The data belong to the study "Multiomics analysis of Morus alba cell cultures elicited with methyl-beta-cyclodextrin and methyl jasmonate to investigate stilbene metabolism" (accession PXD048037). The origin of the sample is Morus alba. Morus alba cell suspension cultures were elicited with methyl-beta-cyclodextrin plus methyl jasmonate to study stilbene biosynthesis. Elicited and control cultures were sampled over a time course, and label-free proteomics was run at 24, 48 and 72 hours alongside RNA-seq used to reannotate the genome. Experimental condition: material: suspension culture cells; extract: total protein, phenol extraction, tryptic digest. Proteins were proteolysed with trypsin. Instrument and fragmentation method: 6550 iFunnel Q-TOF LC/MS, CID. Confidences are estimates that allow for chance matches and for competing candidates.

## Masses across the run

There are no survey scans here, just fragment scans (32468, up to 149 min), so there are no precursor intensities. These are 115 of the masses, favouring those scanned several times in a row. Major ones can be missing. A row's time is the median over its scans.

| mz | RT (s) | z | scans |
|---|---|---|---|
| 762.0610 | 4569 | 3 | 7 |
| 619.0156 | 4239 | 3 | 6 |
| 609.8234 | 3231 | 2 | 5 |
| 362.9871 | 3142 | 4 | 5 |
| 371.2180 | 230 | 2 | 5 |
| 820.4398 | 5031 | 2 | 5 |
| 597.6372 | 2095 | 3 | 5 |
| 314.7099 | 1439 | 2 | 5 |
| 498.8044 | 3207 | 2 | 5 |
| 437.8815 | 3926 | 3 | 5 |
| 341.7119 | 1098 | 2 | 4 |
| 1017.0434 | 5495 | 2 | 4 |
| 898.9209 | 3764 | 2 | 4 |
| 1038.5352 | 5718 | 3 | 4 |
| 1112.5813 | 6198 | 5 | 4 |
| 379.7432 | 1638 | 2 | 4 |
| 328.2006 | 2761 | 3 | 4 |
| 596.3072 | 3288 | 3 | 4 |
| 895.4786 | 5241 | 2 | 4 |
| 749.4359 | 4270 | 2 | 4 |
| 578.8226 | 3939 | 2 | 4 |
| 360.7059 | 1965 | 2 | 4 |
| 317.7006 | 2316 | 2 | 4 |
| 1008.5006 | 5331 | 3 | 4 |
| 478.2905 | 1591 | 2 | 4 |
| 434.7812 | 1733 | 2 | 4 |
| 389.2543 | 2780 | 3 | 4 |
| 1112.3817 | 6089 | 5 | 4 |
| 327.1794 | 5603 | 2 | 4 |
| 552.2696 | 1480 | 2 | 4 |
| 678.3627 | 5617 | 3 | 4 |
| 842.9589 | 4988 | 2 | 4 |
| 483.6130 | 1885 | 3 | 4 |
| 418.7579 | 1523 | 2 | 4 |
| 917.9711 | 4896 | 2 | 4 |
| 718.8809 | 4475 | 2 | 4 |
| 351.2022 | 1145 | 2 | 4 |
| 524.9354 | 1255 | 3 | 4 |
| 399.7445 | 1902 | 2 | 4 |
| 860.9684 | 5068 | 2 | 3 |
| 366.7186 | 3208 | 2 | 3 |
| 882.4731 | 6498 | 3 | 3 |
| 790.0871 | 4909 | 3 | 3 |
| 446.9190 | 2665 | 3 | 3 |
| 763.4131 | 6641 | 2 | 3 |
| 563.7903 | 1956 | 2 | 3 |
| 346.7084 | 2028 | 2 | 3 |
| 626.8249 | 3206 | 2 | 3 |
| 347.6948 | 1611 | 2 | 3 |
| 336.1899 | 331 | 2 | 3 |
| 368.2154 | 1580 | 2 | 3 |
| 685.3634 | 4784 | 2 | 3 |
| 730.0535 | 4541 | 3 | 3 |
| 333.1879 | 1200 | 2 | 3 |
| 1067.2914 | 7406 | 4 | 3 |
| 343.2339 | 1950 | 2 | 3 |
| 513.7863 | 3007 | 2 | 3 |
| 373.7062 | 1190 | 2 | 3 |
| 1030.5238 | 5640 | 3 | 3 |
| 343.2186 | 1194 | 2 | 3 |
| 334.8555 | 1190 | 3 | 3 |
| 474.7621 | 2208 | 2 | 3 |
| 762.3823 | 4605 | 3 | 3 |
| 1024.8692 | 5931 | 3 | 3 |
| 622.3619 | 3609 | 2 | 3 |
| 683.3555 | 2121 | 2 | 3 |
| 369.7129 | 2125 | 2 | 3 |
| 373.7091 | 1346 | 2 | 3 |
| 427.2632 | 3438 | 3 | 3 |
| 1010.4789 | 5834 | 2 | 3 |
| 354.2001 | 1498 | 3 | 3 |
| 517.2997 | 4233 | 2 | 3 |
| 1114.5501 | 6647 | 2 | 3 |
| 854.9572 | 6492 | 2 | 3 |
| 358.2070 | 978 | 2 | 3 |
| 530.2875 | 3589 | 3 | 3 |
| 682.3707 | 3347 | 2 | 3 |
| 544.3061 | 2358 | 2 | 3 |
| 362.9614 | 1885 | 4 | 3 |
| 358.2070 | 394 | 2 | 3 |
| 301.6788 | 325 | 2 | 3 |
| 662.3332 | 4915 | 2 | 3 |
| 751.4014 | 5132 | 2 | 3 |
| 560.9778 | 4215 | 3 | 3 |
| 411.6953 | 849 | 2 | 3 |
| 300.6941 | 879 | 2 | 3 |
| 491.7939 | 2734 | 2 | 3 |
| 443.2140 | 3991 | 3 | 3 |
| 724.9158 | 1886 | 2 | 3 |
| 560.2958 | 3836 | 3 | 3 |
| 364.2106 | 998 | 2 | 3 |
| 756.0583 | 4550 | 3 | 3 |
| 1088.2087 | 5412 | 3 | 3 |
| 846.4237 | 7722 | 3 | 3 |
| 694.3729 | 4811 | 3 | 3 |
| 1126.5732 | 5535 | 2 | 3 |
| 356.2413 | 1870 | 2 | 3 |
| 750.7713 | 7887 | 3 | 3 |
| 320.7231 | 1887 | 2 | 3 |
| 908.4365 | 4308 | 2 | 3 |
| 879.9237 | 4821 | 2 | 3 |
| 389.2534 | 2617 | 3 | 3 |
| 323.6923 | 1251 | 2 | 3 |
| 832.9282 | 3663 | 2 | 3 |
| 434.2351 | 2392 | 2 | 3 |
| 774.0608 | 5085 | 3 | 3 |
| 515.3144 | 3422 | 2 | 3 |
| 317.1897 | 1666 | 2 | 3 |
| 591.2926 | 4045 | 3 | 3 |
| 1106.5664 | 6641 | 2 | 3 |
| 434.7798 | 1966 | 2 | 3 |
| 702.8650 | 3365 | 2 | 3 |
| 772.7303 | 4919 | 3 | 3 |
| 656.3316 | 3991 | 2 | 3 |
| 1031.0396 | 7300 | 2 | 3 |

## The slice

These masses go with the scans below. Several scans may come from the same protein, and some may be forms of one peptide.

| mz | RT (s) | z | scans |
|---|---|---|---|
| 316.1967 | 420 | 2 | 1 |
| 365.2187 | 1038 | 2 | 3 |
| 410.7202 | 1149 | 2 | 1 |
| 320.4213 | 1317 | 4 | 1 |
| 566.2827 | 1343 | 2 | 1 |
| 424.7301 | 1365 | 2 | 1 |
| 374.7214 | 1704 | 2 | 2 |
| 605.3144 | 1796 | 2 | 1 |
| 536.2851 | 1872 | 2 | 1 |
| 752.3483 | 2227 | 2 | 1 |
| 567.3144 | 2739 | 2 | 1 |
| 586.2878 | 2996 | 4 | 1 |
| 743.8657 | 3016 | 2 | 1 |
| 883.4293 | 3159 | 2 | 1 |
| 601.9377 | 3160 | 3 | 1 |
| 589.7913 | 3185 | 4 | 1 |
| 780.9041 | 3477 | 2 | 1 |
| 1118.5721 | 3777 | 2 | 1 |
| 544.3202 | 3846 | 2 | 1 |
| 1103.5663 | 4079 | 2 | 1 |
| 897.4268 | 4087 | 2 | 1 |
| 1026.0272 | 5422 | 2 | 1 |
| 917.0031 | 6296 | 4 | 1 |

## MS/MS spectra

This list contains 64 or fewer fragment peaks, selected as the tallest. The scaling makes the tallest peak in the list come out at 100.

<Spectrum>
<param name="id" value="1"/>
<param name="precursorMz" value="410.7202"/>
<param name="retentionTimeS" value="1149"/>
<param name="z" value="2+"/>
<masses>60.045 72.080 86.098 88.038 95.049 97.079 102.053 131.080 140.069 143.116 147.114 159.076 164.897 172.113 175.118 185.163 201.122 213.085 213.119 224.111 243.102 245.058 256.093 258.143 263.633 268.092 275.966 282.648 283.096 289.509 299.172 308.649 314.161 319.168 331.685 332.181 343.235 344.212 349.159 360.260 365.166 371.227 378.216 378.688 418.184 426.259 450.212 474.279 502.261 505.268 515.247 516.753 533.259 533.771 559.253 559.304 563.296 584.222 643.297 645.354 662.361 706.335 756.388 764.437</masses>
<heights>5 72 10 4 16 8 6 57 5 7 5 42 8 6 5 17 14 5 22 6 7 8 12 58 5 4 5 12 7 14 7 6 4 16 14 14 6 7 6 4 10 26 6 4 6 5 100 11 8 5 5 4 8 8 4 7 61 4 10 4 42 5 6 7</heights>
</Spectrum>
Peak identities: 60.045 -> a1, 72.080 -> imm V, 86.098 -> imm L/I, 131.080 -> a2, 159.076 -> b2, 175.118 -> y1, 258.143 -> b3, 319.168 -> y3, 331.685 -> y6(2+), 371.227 -> b4, 450.212 -> y4, 502.261 -> b5, 563.296 -> y5, 662.361 -> y6
Leading candidate: SAVIMGSR
Probability: 95%
Other candidates: n/a
Protein: UspA domain-containing protein (L484_000044, W9SF43, Morus notabilis)

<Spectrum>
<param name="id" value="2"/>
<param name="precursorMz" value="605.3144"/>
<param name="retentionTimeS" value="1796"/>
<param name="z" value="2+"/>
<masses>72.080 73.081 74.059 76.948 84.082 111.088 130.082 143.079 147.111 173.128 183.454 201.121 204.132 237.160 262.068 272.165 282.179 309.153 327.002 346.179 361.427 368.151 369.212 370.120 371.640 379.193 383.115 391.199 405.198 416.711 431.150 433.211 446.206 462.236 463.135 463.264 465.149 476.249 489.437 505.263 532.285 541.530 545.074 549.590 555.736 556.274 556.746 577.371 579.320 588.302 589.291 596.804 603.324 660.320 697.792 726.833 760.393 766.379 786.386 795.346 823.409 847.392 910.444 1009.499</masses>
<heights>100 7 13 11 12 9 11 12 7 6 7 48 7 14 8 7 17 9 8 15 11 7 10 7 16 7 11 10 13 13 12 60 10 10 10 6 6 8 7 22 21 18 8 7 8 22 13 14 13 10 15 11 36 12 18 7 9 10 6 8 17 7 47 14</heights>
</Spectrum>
Peak identities: 72.080 -> imm V, 74.059 -> imm T, 173.128 -> a2, 201.121 -> b2, 282.179 -> b3-18, 346.179 -> y4, 369.212 -> b4-18, 391.199 -> int GYAV, 433.211 -> y5, 505.263 -> y11(2+), 532.285 -> y6, 589.291 -> b6-18, 596.804 -> prec-17(2+), 603.324 -> y7, 766.379 -> y8, 823.409 -> y9, 910.444 -> y10, 1009.499 -> y11
Leading candidate: VTVSGYAVSGGGR
Probability: 99%
Other candidates: n/a
Protein: Sulfite oxidase (L484_010765, W9SII7, Morus notabilis)

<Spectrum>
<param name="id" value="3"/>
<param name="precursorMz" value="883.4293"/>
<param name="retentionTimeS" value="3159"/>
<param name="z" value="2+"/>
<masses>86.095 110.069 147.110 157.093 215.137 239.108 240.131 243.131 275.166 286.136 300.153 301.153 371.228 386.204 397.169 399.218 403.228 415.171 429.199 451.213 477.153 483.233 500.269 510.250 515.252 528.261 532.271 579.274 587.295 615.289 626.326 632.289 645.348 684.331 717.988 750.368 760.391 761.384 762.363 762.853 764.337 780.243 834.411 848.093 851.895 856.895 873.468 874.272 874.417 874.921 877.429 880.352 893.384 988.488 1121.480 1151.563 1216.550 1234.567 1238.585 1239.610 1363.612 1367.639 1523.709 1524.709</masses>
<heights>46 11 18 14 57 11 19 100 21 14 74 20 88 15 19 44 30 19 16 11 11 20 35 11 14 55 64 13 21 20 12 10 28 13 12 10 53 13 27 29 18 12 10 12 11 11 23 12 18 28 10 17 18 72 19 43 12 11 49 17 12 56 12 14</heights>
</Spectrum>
Peak identities: 86.095 -> imm L/I, 147.110 -> y1, 215.137 -> a2, 243.131 -> b2, 275.166 -> y2, 286.136 -> int EGV, 300.153 -> b3, 371.228 -> a4, 386.204 -> y3-17, 399.218 -> b4, 403.228 -> y3, 500.269 -> a5, 510.250 -> b5-18, 515.252 -> y4-17, 528.261 -> b5, 532.271 -> y4, 615.289 -> b6, 645.348 -> y5, 684.331 -> y11(2+), 760.391 -> y6, 762.363 -> y13(2+), 873.468 -> y7, 874.417 -> prec-18(2+), 874.921 -> prec-17(2+), 893.384 -> b8, 988.488 -> y8, 1121.480 -> b10, 1151.563 -> y9, 1216.550 -> b11-18, 1234.567 -> b11, 1238.585 -> y10, 1363.612 -> b12, 1367.639 -> y11, 1523.709 -> y13, 1524.709 -> y13 13C
Leading candidate: LEGVESYDIDIEQQK
Probability: 99%
Other candidates: n/a
Protein: Copper transport protein ATOX1 (L484_018316, W9QGD7, Morus notabilis)

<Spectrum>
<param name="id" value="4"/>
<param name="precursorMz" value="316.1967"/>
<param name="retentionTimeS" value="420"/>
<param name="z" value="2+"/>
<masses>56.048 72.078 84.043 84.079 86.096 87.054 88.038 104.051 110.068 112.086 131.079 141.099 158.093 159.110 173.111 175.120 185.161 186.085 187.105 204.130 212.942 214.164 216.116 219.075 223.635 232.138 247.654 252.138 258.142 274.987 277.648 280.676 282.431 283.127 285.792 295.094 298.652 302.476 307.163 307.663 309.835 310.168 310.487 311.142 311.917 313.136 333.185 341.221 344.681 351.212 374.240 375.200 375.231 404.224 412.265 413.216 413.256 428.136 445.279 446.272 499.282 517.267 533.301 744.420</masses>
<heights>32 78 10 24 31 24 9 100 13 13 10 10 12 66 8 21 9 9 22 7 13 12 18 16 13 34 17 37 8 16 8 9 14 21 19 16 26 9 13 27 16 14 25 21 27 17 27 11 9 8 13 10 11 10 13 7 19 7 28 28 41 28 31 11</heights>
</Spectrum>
Peak identities: 72.078 -> imm V, 84.079 -> imm K-17, 159.110 -> a2, 187.105 -> b2, 204.130 -> y2, 258.142 -> b3, 374.240 -> y4, 445.279 -> y5
Leading candidate: SVAAVGK
Probability: 65%
Other candidates: n/a
Protein: HMG1/2-like protein (L484_007074, W9RKQ5, Morus notabilis), if the peptide is right

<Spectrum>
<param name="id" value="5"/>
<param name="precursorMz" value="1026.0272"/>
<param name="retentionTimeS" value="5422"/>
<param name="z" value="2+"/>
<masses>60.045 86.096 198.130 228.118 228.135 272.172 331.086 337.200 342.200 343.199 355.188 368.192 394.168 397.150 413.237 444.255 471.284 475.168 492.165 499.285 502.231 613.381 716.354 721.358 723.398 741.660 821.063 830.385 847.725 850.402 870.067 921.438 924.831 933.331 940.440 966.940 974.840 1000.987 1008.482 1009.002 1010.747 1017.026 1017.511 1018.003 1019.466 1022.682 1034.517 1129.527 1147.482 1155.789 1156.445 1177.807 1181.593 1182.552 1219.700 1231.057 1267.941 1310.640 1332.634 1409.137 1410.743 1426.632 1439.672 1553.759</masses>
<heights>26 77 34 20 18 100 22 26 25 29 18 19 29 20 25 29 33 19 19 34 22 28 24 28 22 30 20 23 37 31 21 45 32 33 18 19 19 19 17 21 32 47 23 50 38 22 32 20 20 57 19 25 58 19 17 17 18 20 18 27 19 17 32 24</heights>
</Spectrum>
Peak identities: -
Leading candidate: no reliable match

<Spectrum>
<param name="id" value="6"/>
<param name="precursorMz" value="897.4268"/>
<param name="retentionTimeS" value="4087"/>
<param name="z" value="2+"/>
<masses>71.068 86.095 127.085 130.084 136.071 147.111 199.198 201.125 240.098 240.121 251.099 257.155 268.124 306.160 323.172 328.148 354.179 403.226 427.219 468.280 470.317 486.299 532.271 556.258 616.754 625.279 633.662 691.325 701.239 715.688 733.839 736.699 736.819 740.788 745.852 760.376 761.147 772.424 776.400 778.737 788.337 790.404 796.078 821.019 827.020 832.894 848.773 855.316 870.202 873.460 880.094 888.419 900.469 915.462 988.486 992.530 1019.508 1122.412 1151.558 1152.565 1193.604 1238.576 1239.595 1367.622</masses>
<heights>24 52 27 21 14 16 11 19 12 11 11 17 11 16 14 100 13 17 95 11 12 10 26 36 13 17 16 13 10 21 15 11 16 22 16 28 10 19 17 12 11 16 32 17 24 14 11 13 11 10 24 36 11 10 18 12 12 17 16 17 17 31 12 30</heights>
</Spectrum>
Compared with scan 3, this peptide measures about 27.99 Da heavier. The peaks in common include that scan's y3, y4, y6, y7, y8, y9, y10 and y11. Moved by the same mass: that scan's b3 to 328.148, b4 to 427.219, b5 to 556.258.
Peak identities: 86.095 -> imm L/I, 130.084 -> y1-17, 147.111 -> y1, 251.099 -> int SY, 328.148 -> b3, 403.226 -> y3, 427.219 -> b4, 532.271 -> y4, 556.258 -> b5, 625.279 -> b6-18, 733.839 -> y12(2+), 760.376 -> y6, 788.337 -> b7-18, 873.460 -> y7, 888.419 -> prec-18(2+), 988.486 -> y8, 1151.558 -> y9, 1152.565 -> y9 13C, 1238.576 -> y10, 1367.622 -> y11
Leading candidate: [+27.9949]-LEGVESYDIDIEQQK
Probability: 90%
Other candidates: n/a
Protein: Copper transport protein ATOX1 (L484_018316, W9QGD7, Morus notabilis)

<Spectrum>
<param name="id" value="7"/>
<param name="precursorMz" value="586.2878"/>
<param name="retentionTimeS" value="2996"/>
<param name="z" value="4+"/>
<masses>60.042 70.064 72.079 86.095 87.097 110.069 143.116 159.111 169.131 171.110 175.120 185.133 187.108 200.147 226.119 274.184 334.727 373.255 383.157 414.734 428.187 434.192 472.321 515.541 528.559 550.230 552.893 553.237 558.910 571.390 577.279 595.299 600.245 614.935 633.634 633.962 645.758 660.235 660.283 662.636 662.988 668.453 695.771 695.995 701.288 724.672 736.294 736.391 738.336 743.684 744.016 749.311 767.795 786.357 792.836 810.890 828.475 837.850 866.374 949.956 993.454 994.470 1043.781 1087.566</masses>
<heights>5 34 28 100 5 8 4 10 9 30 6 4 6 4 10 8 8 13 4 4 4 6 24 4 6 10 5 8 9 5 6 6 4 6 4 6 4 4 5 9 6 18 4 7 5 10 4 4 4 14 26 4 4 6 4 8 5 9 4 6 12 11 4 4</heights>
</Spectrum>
Peak identities: 70.064 -> imm P, 72.079 -> imm V, 86.095 -> imm L/I, 87.097 -> imm L/I 13C, 110.069 -> imm H, 143.116 -> a2, 159.111 -> int SV-28, 171.110 -> b2, 175.120 -> y1, 187.108 -> int SV, 274.184 -> y2, 334.727 -> y6(2+), 373.255 -> y3, 414.734 -> y7(2+), 472.321 -> y4, 558.910 -> b14(3+), 571.390 -> y5, 595.299 -> y14(3+), 633.634 -> y15(3+), 662.636 -> y16(3+), 668.453 -> y6, 724.672 -> y18(3+), 743.684 -> y19(3+), 744.016 -> y19(3+) 13C, 810.890 -> y13(2+), 828.475 -> y7, 837.850 -> b14(2+), 949.956 -> y15(2+), 993.454 -> y16(2+), 1087.566 -> y9
Leading candidate: LGSVSDYC[+57.0215]VHHC[+57.0215]VC[+57.0215]PVVVVR
Probability: 99%
Other candidates: n/a
Protein: UspA domain-containing protein (L484_000044, W9SF43, Morus notabilis)

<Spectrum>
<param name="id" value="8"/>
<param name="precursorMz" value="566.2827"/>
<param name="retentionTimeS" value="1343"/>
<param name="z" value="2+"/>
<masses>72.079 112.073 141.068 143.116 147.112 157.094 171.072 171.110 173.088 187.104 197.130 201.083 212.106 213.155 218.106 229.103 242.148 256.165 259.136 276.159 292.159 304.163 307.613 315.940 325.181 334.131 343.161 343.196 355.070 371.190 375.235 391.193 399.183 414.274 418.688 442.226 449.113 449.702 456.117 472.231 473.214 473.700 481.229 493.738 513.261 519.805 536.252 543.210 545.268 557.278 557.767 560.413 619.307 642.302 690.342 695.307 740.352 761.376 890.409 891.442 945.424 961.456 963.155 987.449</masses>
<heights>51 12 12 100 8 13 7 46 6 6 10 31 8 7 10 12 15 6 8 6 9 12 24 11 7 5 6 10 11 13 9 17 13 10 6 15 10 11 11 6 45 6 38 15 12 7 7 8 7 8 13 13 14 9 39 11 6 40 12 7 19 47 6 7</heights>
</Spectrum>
Peak identities: 72.079 -> imm V, 143.116 -> a2, 171.110 -> b2, 201.083 -> int AE, 242.148 -> b3, 259.136 -> y2-17, 276.159 -> y2, 343.161 -> int AEAA, 343.196 -> a4, 371.190 -> b4, 375.235 -> y3, 442.226 -> b5, 472.231 -> y9-18(2+), 481.229 -> y9(2+), 513.261 -> b6, 557.278 -> prec-18(2+), 557.767 -> prec-17(2+), 619.307 -> y5, 642.302 -> b7, 690.342 -> y6, 761.376 -> y7, 890.409 -> y8, 961.456 -> y9
Leading candidate: AVAEAAEDVTR
Probability: 90%
Other candidates: n/a
Protein: Polyadenylate-binding protein 2 (L484_000816, W9T2I8, Morus notabilis)

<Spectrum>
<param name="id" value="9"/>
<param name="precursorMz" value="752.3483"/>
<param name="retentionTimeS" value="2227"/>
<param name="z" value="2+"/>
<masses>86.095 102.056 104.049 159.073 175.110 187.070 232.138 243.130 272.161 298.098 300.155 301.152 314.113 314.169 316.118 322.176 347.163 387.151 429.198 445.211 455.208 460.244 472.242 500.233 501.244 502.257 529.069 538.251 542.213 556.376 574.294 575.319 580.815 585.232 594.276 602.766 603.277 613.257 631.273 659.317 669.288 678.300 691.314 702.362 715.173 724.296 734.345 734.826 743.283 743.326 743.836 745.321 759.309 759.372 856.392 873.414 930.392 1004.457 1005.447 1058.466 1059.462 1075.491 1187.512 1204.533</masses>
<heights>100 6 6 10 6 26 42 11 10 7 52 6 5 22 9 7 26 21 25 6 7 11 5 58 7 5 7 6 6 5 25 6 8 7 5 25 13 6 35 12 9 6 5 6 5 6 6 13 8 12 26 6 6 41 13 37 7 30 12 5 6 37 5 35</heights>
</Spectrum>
Peak identities: 86.095 -> imm L/I, 102.056 -> imm E, 187.070 -> b2, 232.138 -> y2, 272.161 -> a3, 300.155 -> b3, 314.169 -> int AIE, 347.163 -> y3, 429.198 -> b4, 445.211 -> int IEAM, 460.244 -> y4, 472.242 -> a5, 500.233 -> b5, 538.251 -> y10(2+), 574.294 -> y5, 602.766 -> y11(2+), 603.277 -> a6, 613.257 -> b6-18, 631.273 -> b6, 659.317 -> y12(2+), 702.362 -> y6, 743.836 -> prec-17(2+), 745.321 -> b7, 759.372 -> y7, 856.392 -> y8-17, 873.414 -> y8, 930.392 -> b9, 1004.457 -> y9, 1058.466 -> y10-17, 1059.462 -> y10-17 13C, 1075.491 -> y10, 1187.512 -> y11-17, 1204.533 -> y11
Leading candidate: DAIEAMNGQNLDGR
Probability: 99%
Other candidates: n/a
Protein: Glycine-rich RNA-binding protein 7 (L484_018550, W9QGZ6, Morus notabilis)

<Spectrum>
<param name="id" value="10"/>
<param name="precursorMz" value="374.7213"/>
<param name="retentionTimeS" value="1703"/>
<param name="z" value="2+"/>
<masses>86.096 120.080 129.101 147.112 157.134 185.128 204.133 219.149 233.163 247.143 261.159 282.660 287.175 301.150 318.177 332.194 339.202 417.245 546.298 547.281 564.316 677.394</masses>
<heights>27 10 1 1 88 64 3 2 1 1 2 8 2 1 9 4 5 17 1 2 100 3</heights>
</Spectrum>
Peak identities: 86.096 -> imm L/I, 120.080 -> imm F, 129.101 -> y1-18, 147.112 -> y1, 157.134 -> a2, 185.128 -> b2, 219.149 -> int VF-28, 247.143 -> int VF, 261.159 -> y2, 282.660 -> y5(2+), 301.150 -> y3-17, 318.177 -> y3, 339.202 -> y6(2+), 547.281 -> y5-17, 564.316 -> y5, 677.394 -> y6
Leading candidate: ALVFGNK
Probability: 70%
Other candidates: ALFVGNK (30%)
The peaks leave doubt about the order of one residue pair.
Protein: Uncharacterized protein (L484_001094, W9SIG4, Morus notabilis), if the peptide is right

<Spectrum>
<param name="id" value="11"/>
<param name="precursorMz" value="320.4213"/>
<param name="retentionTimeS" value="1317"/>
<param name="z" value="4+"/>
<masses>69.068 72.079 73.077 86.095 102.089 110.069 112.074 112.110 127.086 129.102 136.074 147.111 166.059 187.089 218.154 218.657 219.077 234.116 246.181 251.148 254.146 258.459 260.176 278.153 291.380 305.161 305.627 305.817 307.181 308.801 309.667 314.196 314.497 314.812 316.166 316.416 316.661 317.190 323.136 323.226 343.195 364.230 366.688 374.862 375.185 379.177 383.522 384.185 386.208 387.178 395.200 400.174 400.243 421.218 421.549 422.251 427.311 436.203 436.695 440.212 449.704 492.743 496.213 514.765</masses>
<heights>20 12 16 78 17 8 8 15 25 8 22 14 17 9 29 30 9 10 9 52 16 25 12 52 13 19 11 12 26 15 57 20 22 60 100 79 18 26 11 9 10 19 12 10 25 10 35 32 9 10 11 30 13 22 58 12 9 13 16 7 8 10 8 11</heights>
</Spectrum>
Peak identities: -
Leading candidate: none found

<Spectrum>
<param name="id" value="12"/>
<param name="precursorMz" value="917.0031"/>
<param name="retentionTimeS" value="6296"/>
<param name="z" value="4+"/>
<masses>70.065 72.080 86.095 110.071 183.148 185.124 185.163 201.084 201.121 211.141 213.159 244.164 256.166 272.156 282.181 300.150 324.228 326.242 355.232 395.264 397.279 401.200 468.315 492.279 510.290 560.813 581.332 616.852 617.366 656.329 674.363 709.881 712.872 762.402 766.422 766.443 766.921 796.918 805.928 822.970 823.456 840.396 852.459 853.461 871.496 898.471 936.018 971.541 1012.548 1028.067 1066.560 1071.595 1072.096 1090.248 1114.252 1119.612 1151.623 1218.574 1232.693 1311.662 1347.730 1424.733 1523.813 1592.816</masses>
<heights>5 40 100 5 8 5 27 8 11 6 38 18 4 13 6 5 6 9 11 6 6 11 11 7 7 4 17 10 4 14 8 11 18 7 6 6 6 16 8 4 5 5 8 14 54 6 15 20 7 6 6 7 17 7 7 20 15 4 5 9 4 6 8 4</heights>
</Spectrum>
Peak identities: 70.065 -> imm P, 72.080 -> imm V, 86.095 -> imm L/I, 110.071 -> imm H, 183.148 -> int PL-28, 185.163 -> a2, 201.121 -> int SI, 211.141 -> int PL, 213.159 -> b2, 244.164 -> y2, 256.166 -> int LAA, 282.181 -> int LPA, 300.150 -> y5(2+), 324.228 -> int PLL, 326.242 -> b3, 355.232 -> int VLAA, 395.264 -> int PLLA, 397.279 -> b4, 401.200 -> int SIAE, 468.315 -> b5, 510.290 -> int PLLAD, 581.332 -> y16(3+), 616.852 -> y11(2+), 656.329 -> b12(2+), 674.363 -> y12(2+), 709.881 -> y13(2+), 712.872 -> b13(2+), 762.402 -> b14(2+), 766.422 -> y14(2+), 766.921 -> y14(2+) 13C, 796.918 -> b15-18(2+), 805.928 -> b15(2+), 822.970 -> y15(2+), 852.459 -> y7, 853.461 -> b16-18(2+), 871.496 -> y16(2+), 936.018 -> y17(2+), 971.541 -> y18(2+), 1028.067 -> y19(2+), 1066.560 -> y29(3+), 1071.595 -> y20(2+), 1072.096 -> y20(2+) 13C, 1090.248 -> y30(3+), 1119.612 -> y10, 1151.623 -> y32(3+), 1232.693 -> y11, 1311.662 -> b12, 1347.730 -> y12, 1424.733 -> b13, 1523.813 -> b14, 1592.816 -> b15-18
Leading candidate: IVLAAYGVEHEELVSIAEPLLADLPAVPRPEEPK
Probability: 99%
Other candidates: n/a
Protein: Complex III subunit II (L484_005495, W9QJ01, Morus notabilis)

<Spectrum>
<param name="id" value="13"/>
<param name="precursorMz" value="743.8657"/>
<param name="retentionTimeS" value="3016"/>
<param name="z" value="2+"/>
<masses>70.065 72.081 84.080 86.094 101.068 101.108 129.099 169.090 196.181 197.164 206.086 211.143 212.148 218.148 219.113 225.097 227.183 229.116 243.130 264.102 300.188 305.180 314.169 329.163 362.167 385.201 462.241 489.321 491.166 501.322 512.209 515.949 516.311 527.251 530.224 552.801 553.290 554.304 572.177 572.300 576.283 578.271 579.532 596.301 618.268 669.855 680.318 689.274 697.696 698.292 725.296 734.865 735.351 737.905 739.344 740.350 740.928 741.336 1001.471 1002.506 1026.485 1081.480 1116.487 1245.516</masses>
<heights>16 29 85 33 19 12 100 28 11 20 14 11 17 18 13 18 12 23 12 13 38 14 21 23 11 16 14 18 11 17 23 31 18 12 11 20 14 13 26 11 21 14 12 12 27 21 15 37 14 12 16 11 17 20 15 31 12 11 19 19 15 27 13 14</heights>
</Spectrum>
Peak identities: 84.080 -> imm K-17, 86.094 -> imm L/I, 101.108 -> a1, 305.180 -> y3, 553.290 -> y5, 618.268 -> b11-18(2+), 734.865 -> prec-18(2+), 735.351 -> prec-17(2+), 739.344 -> y7, 1001.471 -> y9, 1081.480 -> b9, 1116.487 -> y10, 1245.516 -> y11
Leading candidate: KLEDDFDAFTASK
Probability: 90%
Other candidates: n/a
Protein: UspA domain-containing protein (L484_000044, W9SF43, Morus notabilis)

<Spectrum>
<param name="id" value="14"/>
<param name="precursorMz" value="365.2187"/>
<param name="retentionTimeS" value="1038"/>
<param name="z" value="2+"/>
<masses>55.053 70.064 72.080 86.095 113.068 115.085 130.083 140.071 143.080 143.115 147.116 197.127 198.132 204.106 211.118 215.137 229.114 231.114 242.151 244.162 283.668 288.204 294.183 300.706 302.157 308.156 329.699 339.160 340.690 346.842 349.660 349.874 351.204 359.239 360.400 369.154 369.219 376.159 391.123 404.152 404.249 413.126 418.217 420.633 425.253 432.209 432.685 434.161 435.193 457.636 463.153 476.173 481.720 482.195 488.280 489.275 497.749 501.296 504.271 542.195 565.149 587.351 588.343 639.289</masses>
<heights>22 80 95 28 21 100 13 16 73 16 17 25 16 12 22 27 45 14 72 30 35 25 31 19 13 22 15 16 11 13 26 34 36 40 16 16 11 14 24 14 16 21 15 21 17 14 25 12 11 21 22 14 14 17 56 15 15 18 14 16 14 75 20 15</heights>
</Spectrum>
Peak identities: 72.080 -> imm V, 86.095 -> imm L/I, 115.085 -> a2, 143.080 -> b2, 242.151 -> b3, 288.204 -> y2, 294.183 -> y5(2+), 329.699 -> y6(2+), 359.239 -> y3, 488.280 -> y4, 587.351 -> y5
Leading candidate: AAVEAIR
Probability: 95%
Other candidates: n/a
Protein: Remorin C-terminal domain-containing protein (L484_017313, W9SHD4, Morus notabilis)

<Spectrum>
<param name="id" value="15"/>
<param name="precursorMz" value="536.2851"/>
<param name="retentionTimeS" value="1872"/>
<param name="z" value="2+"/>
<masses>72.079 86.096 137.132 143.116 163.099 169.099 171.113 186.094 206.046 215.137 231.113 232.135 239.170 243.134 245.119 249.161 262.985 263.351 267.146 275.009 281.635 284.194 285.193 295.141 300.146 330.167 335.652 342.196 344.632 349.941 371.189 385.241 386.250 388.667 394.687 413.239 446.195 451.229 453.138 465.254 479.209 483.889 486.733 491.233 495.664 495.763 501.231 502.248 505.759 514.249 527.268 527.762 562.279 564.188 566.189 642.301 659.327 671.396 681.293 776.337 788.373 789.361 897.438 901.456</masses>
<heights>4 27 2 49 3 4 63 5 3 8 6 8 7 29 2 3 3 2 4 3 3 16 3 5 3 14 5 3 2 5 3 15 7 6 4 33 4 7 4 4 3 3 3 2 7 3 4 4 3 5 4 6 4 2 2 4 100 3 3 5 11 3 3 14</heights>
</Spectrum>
Peak identities: 72.079 -> imm V, 86.096 -> imm L/I, 143.116 -> a2, 171.113 -> b2, 215.137 -> int LE-28, 243.134 -> int LE, 284.194 -> b3, 330.167 -> y6(2+), 385.241 -> a4, 394.687 -> y7(2+), 413.239 -> b4, 451.229 -> y8(2+), 491.233 -> y4, 527.762 -> prec-17(2+), 562.279 -> y5, 642.301 -> y6-17, 659.327 -> y6, 788.373 -> y7, 897.438 -> b9, 901.456 -> y8
Leading candidate: AVLEPAMQGR
Probability: 99%
Other candidates: n/a
Protein: DEAD-box ATP-dependent RNA helicase 53 (L484_017721, W9T057, Morus notabilis)

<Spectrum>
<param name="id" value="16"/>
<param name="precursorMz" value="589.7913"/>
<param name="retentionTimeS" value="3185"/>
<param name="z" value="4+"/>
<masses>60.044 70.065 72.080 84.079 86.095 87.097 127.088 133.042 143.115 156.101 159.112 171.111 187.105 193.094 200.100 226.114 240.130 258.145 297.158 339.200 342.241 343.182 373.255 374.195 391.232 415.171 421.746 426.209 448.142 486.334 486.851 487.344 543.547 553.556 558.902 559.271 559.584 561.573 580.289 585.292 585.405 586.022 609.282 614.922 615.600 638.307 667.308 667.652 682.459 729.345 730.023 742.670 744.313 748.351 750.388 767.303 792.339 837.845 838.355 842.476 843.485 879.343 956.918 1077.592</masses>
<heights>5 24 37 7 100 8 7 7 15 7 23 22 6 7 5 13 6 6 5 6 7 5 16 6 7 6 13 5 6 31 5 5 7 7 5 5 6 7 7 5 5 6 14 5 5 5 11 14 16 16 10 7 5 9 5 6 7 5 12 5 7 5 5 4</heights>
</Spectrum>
Relative to scan 7, the neutral mass is about 14.01 Da heavier. Shared peaks include that scan's b2, b14(2+) and b14(3+). Moved by the same mass, divided by the ion's charge: that scan's y4 to 486.334, y5 to 585.405, y6 to 682.459, y7 to 842.476, y7(2+) to 421.746.
Peak identities: 60.044 -> imm S, 70.065 -> imm P, 72.080 -> imm V, 86.095 -> imm L/I, 133.042 -> imm C(cam), 159.112 -> int SV-28, 171.111 -> b2, 187.105 -> int SV, 240.130 -> b3-18, 258.145 -> b3, 339.200 -> b4-18, 421.746 -> y7(2+), 486.334 -> y4, 558.902 -> b14(3+), 559.271 -> b6, 585.292 -> prec-18(4+), 585.405 -> y5, 638.307 -> y15(3+), 667.308 -> y16(3+), 682.459 -> y6, 729.345 -> y18(3+), 748.351 -> y19(3+), 837.845 -> b14(2+), 842.476 -> y7
Leading candidate: LGSVSDYC[+57.0215]VHHC[+57.0215]VC[+57.0215]PVVVVR[+14.0157]
Probability: 60%
Other candidates: n/a
Protein: UspA domain-containing protein (L484_000044, W9SF43, Morus notabilis), if the peptide is right

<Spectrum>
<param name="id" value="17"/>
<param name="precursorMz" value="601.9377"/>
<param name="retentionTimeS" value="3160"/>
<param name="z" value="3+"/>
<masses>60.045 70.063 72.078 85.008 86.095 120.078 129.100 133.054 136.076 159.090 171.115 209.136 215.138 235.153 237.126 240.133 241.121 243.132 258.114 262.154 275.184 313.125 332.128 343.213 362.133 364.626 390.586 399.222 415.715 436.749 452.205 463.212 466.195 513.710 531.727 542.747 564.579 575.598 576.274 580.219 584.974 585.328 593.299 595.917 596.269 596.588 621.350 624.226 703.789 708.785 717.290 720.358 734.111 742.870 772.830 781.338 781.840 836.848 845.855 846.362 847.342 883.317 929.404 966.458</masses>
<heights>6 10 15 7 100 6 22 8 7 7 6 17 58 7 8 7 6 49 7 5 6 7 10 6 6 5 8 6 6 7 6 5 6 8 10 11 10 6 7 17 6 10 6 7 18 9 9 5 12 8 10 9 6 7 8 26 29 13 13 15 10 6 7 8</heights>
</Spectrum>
Peak identities: -
Leading candidate: unidentified

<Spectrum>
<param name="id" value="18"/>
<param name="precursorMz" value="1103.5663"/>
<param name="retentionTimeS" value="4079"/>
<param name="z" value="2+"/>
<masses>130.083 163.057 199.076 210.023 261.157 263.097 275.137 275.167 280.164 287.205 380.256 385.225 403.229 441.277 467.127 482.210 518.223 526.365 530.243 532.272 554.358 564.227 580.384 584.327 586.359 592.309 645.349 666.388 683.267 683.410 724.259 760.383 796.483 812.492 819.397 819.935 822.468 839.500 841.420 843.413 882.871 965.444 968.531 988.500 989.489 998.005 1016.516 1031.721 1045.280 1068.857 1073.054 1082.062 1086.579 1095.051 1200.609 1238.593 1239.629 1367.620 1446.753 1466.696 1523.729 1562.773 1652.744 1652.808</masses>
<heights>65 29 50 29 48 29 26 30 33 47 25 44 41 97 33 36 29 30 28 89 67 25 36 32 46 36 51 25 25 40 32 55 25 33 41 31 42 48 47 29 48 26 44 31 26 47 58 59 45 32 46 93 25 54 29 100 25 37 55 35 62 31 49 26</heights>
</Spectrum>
Relative to scan 3, this peptide measures about 440.27 Da heavier. Recurring here: scan 3's y3, y4, y5, y6, y8, y10, y11 and y13. Moved by the same mass: that scan's b2 to 683.410 (b6 here), b4 to 839.500 (b8 here), b5 to 968.531 (b9 here).
Peak identities: 275.167 -> y2, 403.229 -> y3, 441.277 -> b4, 532.272 -> y4, 554.358 -> b5, 645.349 -> y5, 666.388 -> b6-17, 683.410 -> b6, 760.383 -> y6, 822.468 -> b8-17, 839.500 -> b8, 968.531 -> b9, 988.500 -> y8, 1095.051 -> prec-17(2+), 1200.609 -> b11-18, 1238.593 -> y10, 1367.620 -> y11, 1446.753 -> b13, 1466.696 -> y12, 1523.729 -> y13, 1652.744 -> y14
Leading candidate: VLGK[+43.0058]LEGVESYDIDIEQQK
Probability: 70%
Other candidates: [+43.0058]-VLGKLEGVESYDIDIEQQK (20%)
Too few site-determining ions to place the modification firmly.
Protein: Copper transport protein ATOX1 (L484_018316, W9QGD7, Morus notabilis)

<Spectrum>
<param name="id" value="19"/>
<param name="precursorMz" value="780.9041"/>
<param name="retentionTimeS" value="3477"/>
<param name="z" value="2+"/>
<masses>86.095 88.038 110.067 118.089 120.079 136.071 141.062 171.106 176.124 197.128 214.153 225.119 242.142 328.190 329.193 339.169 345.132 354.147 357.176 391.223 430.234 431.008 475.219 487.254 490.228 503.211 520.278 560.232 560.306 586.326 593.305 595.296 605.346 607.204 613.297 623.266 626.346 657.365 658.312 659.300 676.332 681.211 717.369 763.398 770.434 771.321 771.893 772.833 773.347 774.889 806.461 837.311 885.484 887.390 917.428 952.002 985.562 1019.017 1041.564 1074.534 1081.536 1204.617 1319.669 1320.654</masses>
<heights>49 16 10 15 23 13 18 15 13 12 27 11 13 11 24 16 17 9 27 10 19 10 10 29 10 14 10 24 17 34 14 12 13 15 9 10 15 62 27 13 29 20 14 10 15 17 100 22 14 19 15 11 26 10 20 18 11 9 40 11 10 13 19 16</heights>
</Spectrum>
Peak identities: 86.095 -> imm L/I, 88.038 -> imm D, 214.153 -> a2, 225.119 -> b2-17, 329.193 -> y3, 339.169 -> b3-18, 357.176 -> b3, 430.234 -> y4, 487.254 -> y5, 503.211 -> b4-17, 560.232 -> b5-17, 586.326 -> y6, 657.365 -> y7, 658.312 -> b6-18, 659.300 -> b6-17, 676.332 -> b6, 771.893 -> prec-18(2+), 773.347 -> b7-18, 885.484 -> y9, 1041.564 -> y11, 1074.534 -> b10, 1204.617 -> y12, 1319.669 -> y13
Leading candidate: QLDYGVDIAVGTPGR
Probability: 99%
Other candidates: n/a
Protein: DEAD-box ATP-dependent RNA helicase 53 (L484_017721, W9T057, Morus notabilis)

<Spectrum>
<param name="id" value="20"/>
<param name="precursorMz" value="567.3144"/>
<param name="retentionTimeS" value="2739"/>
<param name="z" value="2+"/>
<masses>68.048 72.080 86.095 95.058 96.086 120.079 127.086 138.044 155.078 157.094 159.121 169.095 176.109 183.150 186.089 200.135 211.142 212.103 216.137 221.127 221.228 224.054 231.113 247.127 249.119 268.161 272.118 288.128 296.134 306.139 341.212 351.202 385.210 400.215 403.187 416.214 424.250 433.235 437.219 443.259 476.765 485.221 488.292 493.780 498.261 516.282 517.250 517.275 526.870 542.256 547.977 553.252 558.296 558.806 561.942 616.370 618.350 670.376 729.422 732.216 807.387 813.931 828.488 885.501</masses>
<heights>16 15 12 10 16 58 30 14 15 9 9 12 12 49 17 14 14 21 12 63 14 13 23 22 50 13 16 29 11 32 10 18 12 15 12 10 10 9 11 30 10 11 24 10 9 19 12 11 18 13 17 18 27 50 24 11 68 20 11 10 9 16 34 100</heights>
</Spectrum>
Peak identities: 86.095 -> imm L/I, 120.079 -> imm F, 216.137 -> y2-18, 221.127 -> a2, 231.113 -> b2-18, 249.119 -> b2, 306.139 -> b3, 385.210 -> int IPSS, 443.259 -> y9(2+), 493.780 -> y10(2+), 516.282 -> b5, 558.806 -> prec-17(2+), 618.350 -> y6, 828.488 -> y8, 885.501 -> y9
Leading candidate: FTGPIPSSISK
Probability: 90%
Other candidates: n/a
Protein: DNA-damage-repair/toleration protein (L484_012628, W9SHL7, Morus notabilis)

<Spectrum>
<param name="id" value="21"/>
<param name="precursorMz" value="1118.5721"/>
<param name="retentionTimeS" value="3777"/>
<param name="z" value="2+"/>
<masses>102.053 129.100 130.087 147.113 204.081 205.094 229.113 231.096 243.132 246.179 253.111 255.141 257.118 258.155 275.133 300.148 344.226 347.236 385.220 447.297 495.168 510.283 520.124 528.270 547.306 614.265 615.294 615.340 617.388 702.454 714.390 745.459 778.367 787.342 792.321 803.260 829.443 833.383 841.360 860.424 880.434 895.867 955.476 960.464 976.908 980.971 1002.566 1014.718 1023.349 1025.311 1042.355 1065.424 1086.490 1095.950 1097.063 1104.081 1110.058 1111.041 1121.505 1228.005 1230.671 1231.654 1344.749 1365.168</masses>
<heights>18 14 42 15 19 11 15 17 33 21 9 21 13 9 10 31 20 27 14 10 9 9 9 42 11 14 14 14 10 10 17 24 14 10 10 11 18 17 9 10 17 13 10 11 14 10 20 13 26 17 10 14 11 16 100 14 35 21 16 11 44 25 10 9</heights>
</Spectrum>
Compared with scan 3, this peptide measures about 470.29 Da heavier. Recurring here: that scan's b2, b5, b6, b10 and y1. Moved by the same mass: that scan's y2 to 745.459 (y6 here), y4 to 1002.566 (y8 here), y6 to 1230.671 (y10 here).
Peak identities: 130.087 -> y1-17, 147.113 -> y1, 243.132 -> b2, 246.179 -> y2, 528.270 -> b5, 615.294 -> b6, 617.388 -> y5, 745.459 -> y6, 778.367 -> b7, 1002.566 -> y8, 1110.058 -> prec-17(2+), 1121.505 -> b10, 1230.671 -> y10
Leading candidate: LEGVESYDIDIEQQK[+43.0058]VTVK
Probability: 90%
Other candidates: n/a
Protein: Copper transport protein ATOX1 (L484_018316, W9QGD7, Morus notabilis)

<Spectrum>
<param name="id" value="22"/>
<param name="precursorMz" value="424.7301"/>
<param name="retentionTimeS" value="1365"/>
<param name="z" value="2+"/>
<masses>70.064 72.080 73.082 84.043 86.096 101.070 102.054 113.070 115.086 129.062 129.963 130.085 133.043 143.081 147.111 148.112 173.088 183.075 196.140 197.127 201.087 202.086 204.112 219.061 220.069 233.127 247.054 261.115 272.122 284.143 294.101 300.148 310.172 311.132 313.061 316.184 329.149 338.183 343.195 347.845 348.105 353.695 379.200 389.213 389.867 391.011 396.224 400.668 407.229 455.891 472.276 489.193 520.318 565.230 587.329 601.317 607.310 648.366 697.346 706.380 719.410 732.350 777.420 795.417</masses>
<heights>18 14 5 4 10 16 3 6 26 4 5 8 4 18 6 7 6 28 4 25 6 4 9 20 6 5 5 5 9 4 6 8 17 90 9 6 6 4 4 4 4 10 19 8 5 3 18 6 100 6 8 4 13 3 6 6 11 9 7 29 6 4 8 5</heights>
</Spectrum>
Peak identities: 70.064 -> imm P, 84.043 -> imm E-18, 86.096 -> imm L/I, 101.070 -> imm Q, 102.054 -> a1, 130.085 -> y1-17, 147.111 -> y1, 183.075 -> b2-18, 201.087 -> b2, 310.172 -> y2, 311.132 -> b3-18, 329.149 -> b3, 407.229 -> y3, 520.318 -> y4, 648.366 -> y5, 719.410 -> y6
Leading candidate: EAQIPYK
Probability: 99%
Other candidates: n/a
Protein: UspA domain-containing protein (L484_000044, W9SF43, Morus notabilis)

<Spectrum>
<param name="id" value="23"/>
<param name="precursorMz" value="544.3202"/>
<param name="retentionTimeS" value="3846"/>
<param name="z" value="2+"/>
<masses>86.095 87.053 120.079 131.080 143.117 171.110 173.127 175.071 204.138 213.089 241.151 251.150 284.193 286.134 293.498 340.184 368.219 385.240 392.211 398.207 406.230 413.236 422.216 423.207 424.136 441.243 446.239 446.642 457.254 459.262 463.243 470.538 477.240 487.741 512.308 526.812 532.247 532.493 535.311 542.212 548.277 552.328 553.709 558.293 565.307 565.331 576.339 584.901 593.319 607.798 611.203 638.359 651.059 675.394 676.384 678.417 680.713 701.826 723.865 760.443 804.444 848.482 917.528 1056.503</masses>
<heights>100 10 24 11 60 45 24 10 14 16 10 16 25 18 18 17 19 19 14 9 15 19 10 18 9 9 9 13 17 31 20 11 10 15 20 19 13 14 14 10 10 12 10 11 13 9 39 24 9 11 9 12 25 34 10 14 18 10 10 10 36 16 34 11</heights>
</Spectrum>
Peak identities: 86.095 -> imm L/I, 143.117 -> a2, 171.110 -> b2, 204.138 -> y2, 284.193 -> b3, 385.240 -> a4, 392.211 -> y4, 413.236 -> b4, 459.262 -> y9(2+), 463.243 -> y5, 512.308 -> b5, 535.311 -> prec-18(2+), 576.339 -> y6, 675.394 -> y7, 678.417 -> b7-18, 804.444 -> y8, 917.528 -> y9
Leading candidate: GILEVIASTGK
Probability: 99%
Other candidates: n/a
Protein: Serine/threonine-protein phosphatase 4 regulatory subunit 2 (L484_019701, W9QDF0, Morus notabilis)

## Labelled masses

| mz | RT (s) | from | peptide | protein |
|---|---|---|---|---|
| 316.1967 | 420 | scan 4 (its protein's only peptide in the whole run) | SVAAVGK (uncertain) | HMG1/2-like protein (W9RKQ5), if the peptide is right (rests on one peptide) |
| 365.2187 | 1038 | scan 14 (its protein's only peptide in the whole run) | AAVEAIR | Remorin C-terminal domain-containing protein (W9SHD4) (rests on one peptide) |
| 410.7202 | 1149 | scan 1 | SAVIMGSR | UspA domain-containing protein (W9SF43) |
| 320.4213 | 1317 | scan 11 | unknown | - |
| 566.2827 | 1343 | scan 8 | AVAEAAEDVTR | Polyadenylate-binding protein 2 (W9T2I8) |
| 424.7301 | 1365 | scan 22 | EAQIPYK | UspA domain-containing protein (W9SF43) |
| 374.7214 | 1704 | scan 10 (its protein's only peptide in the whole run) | ALVFGNK (uncertain) | Uncharacterized protein (W9SIG4), if the peptide is right (rests on one peptide) |
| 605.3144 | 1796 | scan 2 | VTVSGYAVSGGGR | Sulfite oxidase (W9SII7) |
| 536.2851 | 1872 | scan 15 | AVLEPAMQGR | DEAD-box ATP-dependent RNA helicase 53 (W9T057) |
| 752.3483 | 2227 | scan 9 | DAIEAMNGQNLDGR | Glycine-rich RNA-binding protein 7 (W9QGZ6) |
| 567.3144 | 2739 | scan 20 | FTGPIPSSISK | DNA-damage-repair/toleration protein (W9SHL7) |
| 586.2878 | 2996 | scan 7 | LGSVSDYC[+57.0215]VHHC[+57.0215]VC[+57.0215]PVVVVR | UspA domain-containing protein (W9SF43) |
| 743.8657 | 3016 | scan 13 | KLEDDFDAFTASK | UspA domain-containing protein (W9SF43) |
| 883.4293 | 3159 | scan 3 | LEGVESYDIDIEQQK | Copper transport protein ATOX1 (W9QGD7) |
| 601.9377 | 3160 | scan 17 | unknown | - |
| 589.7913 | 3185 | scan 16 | LGSVSDYC[+57.0215]VHHC[+57.0215]VC[+57.0215]PVVVVR[+14.0157] (uncertain) | UspA domain-containing protein (W9SF43), if the peptide is right |
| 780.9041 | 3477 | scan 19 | QLDYGVDIAVGTPGR | DEAD-box ATP-dependent RNA helicase 53 (W9T057) |
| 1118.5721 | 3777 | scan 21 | LEGVESYDIDIEQQK[+43.0058]VTVK | Copper transport protein ATOX1 (W9QGD7) |
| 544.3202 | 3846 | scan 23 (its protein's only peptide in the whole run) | GILEVIASTGK | Serine/threonine-protein phosphatase 4 regulatory subunit 2 (W9QDF0) (rests on one peptide) |
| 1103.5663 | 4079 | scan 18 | VLGK[+43.0058]LEGVESYDIDIEQQK (site uncertain) | Copper transport protein ATOX1 (W9QGD7) |
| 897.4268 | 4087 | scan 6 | [+27.9949]-LEGVESYDIDIEQQK | Copper transport protein ATOX1 (W9QGD7) |
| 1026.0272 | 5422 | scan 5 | unknown | - |
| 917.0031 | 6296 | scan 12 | IVLAAYGVEHEELVSIAEPLLADLPAVPRPEEPK | Complex III subunit II (W9QJ01) |

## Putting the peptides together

- Scans 1, 7, 13 and 22: 4 peptides of UspA domain-containing protein (L484_000044, W9SF43, Morus notabilis). These scans cover residues 131-143, 153-159, 182-189 and 202-221 of its 285 residues. Scan 16 may belong here too.
- Scans 3, 6, 18 and 21: 3 peptides of Copper transport protein ATOX1 (L484_018316, W9QGD7, Morus notabilis). These scans cover residues 23-45 of its 106 residues.
- Scans 15 and 19: 2 peptides of DEAD-box ATP-dependent RNA helicase 53 (L484_017721, W9T057, Morus notabilis). These scans cover residues 131-140 and 220-234 of its 702 residues.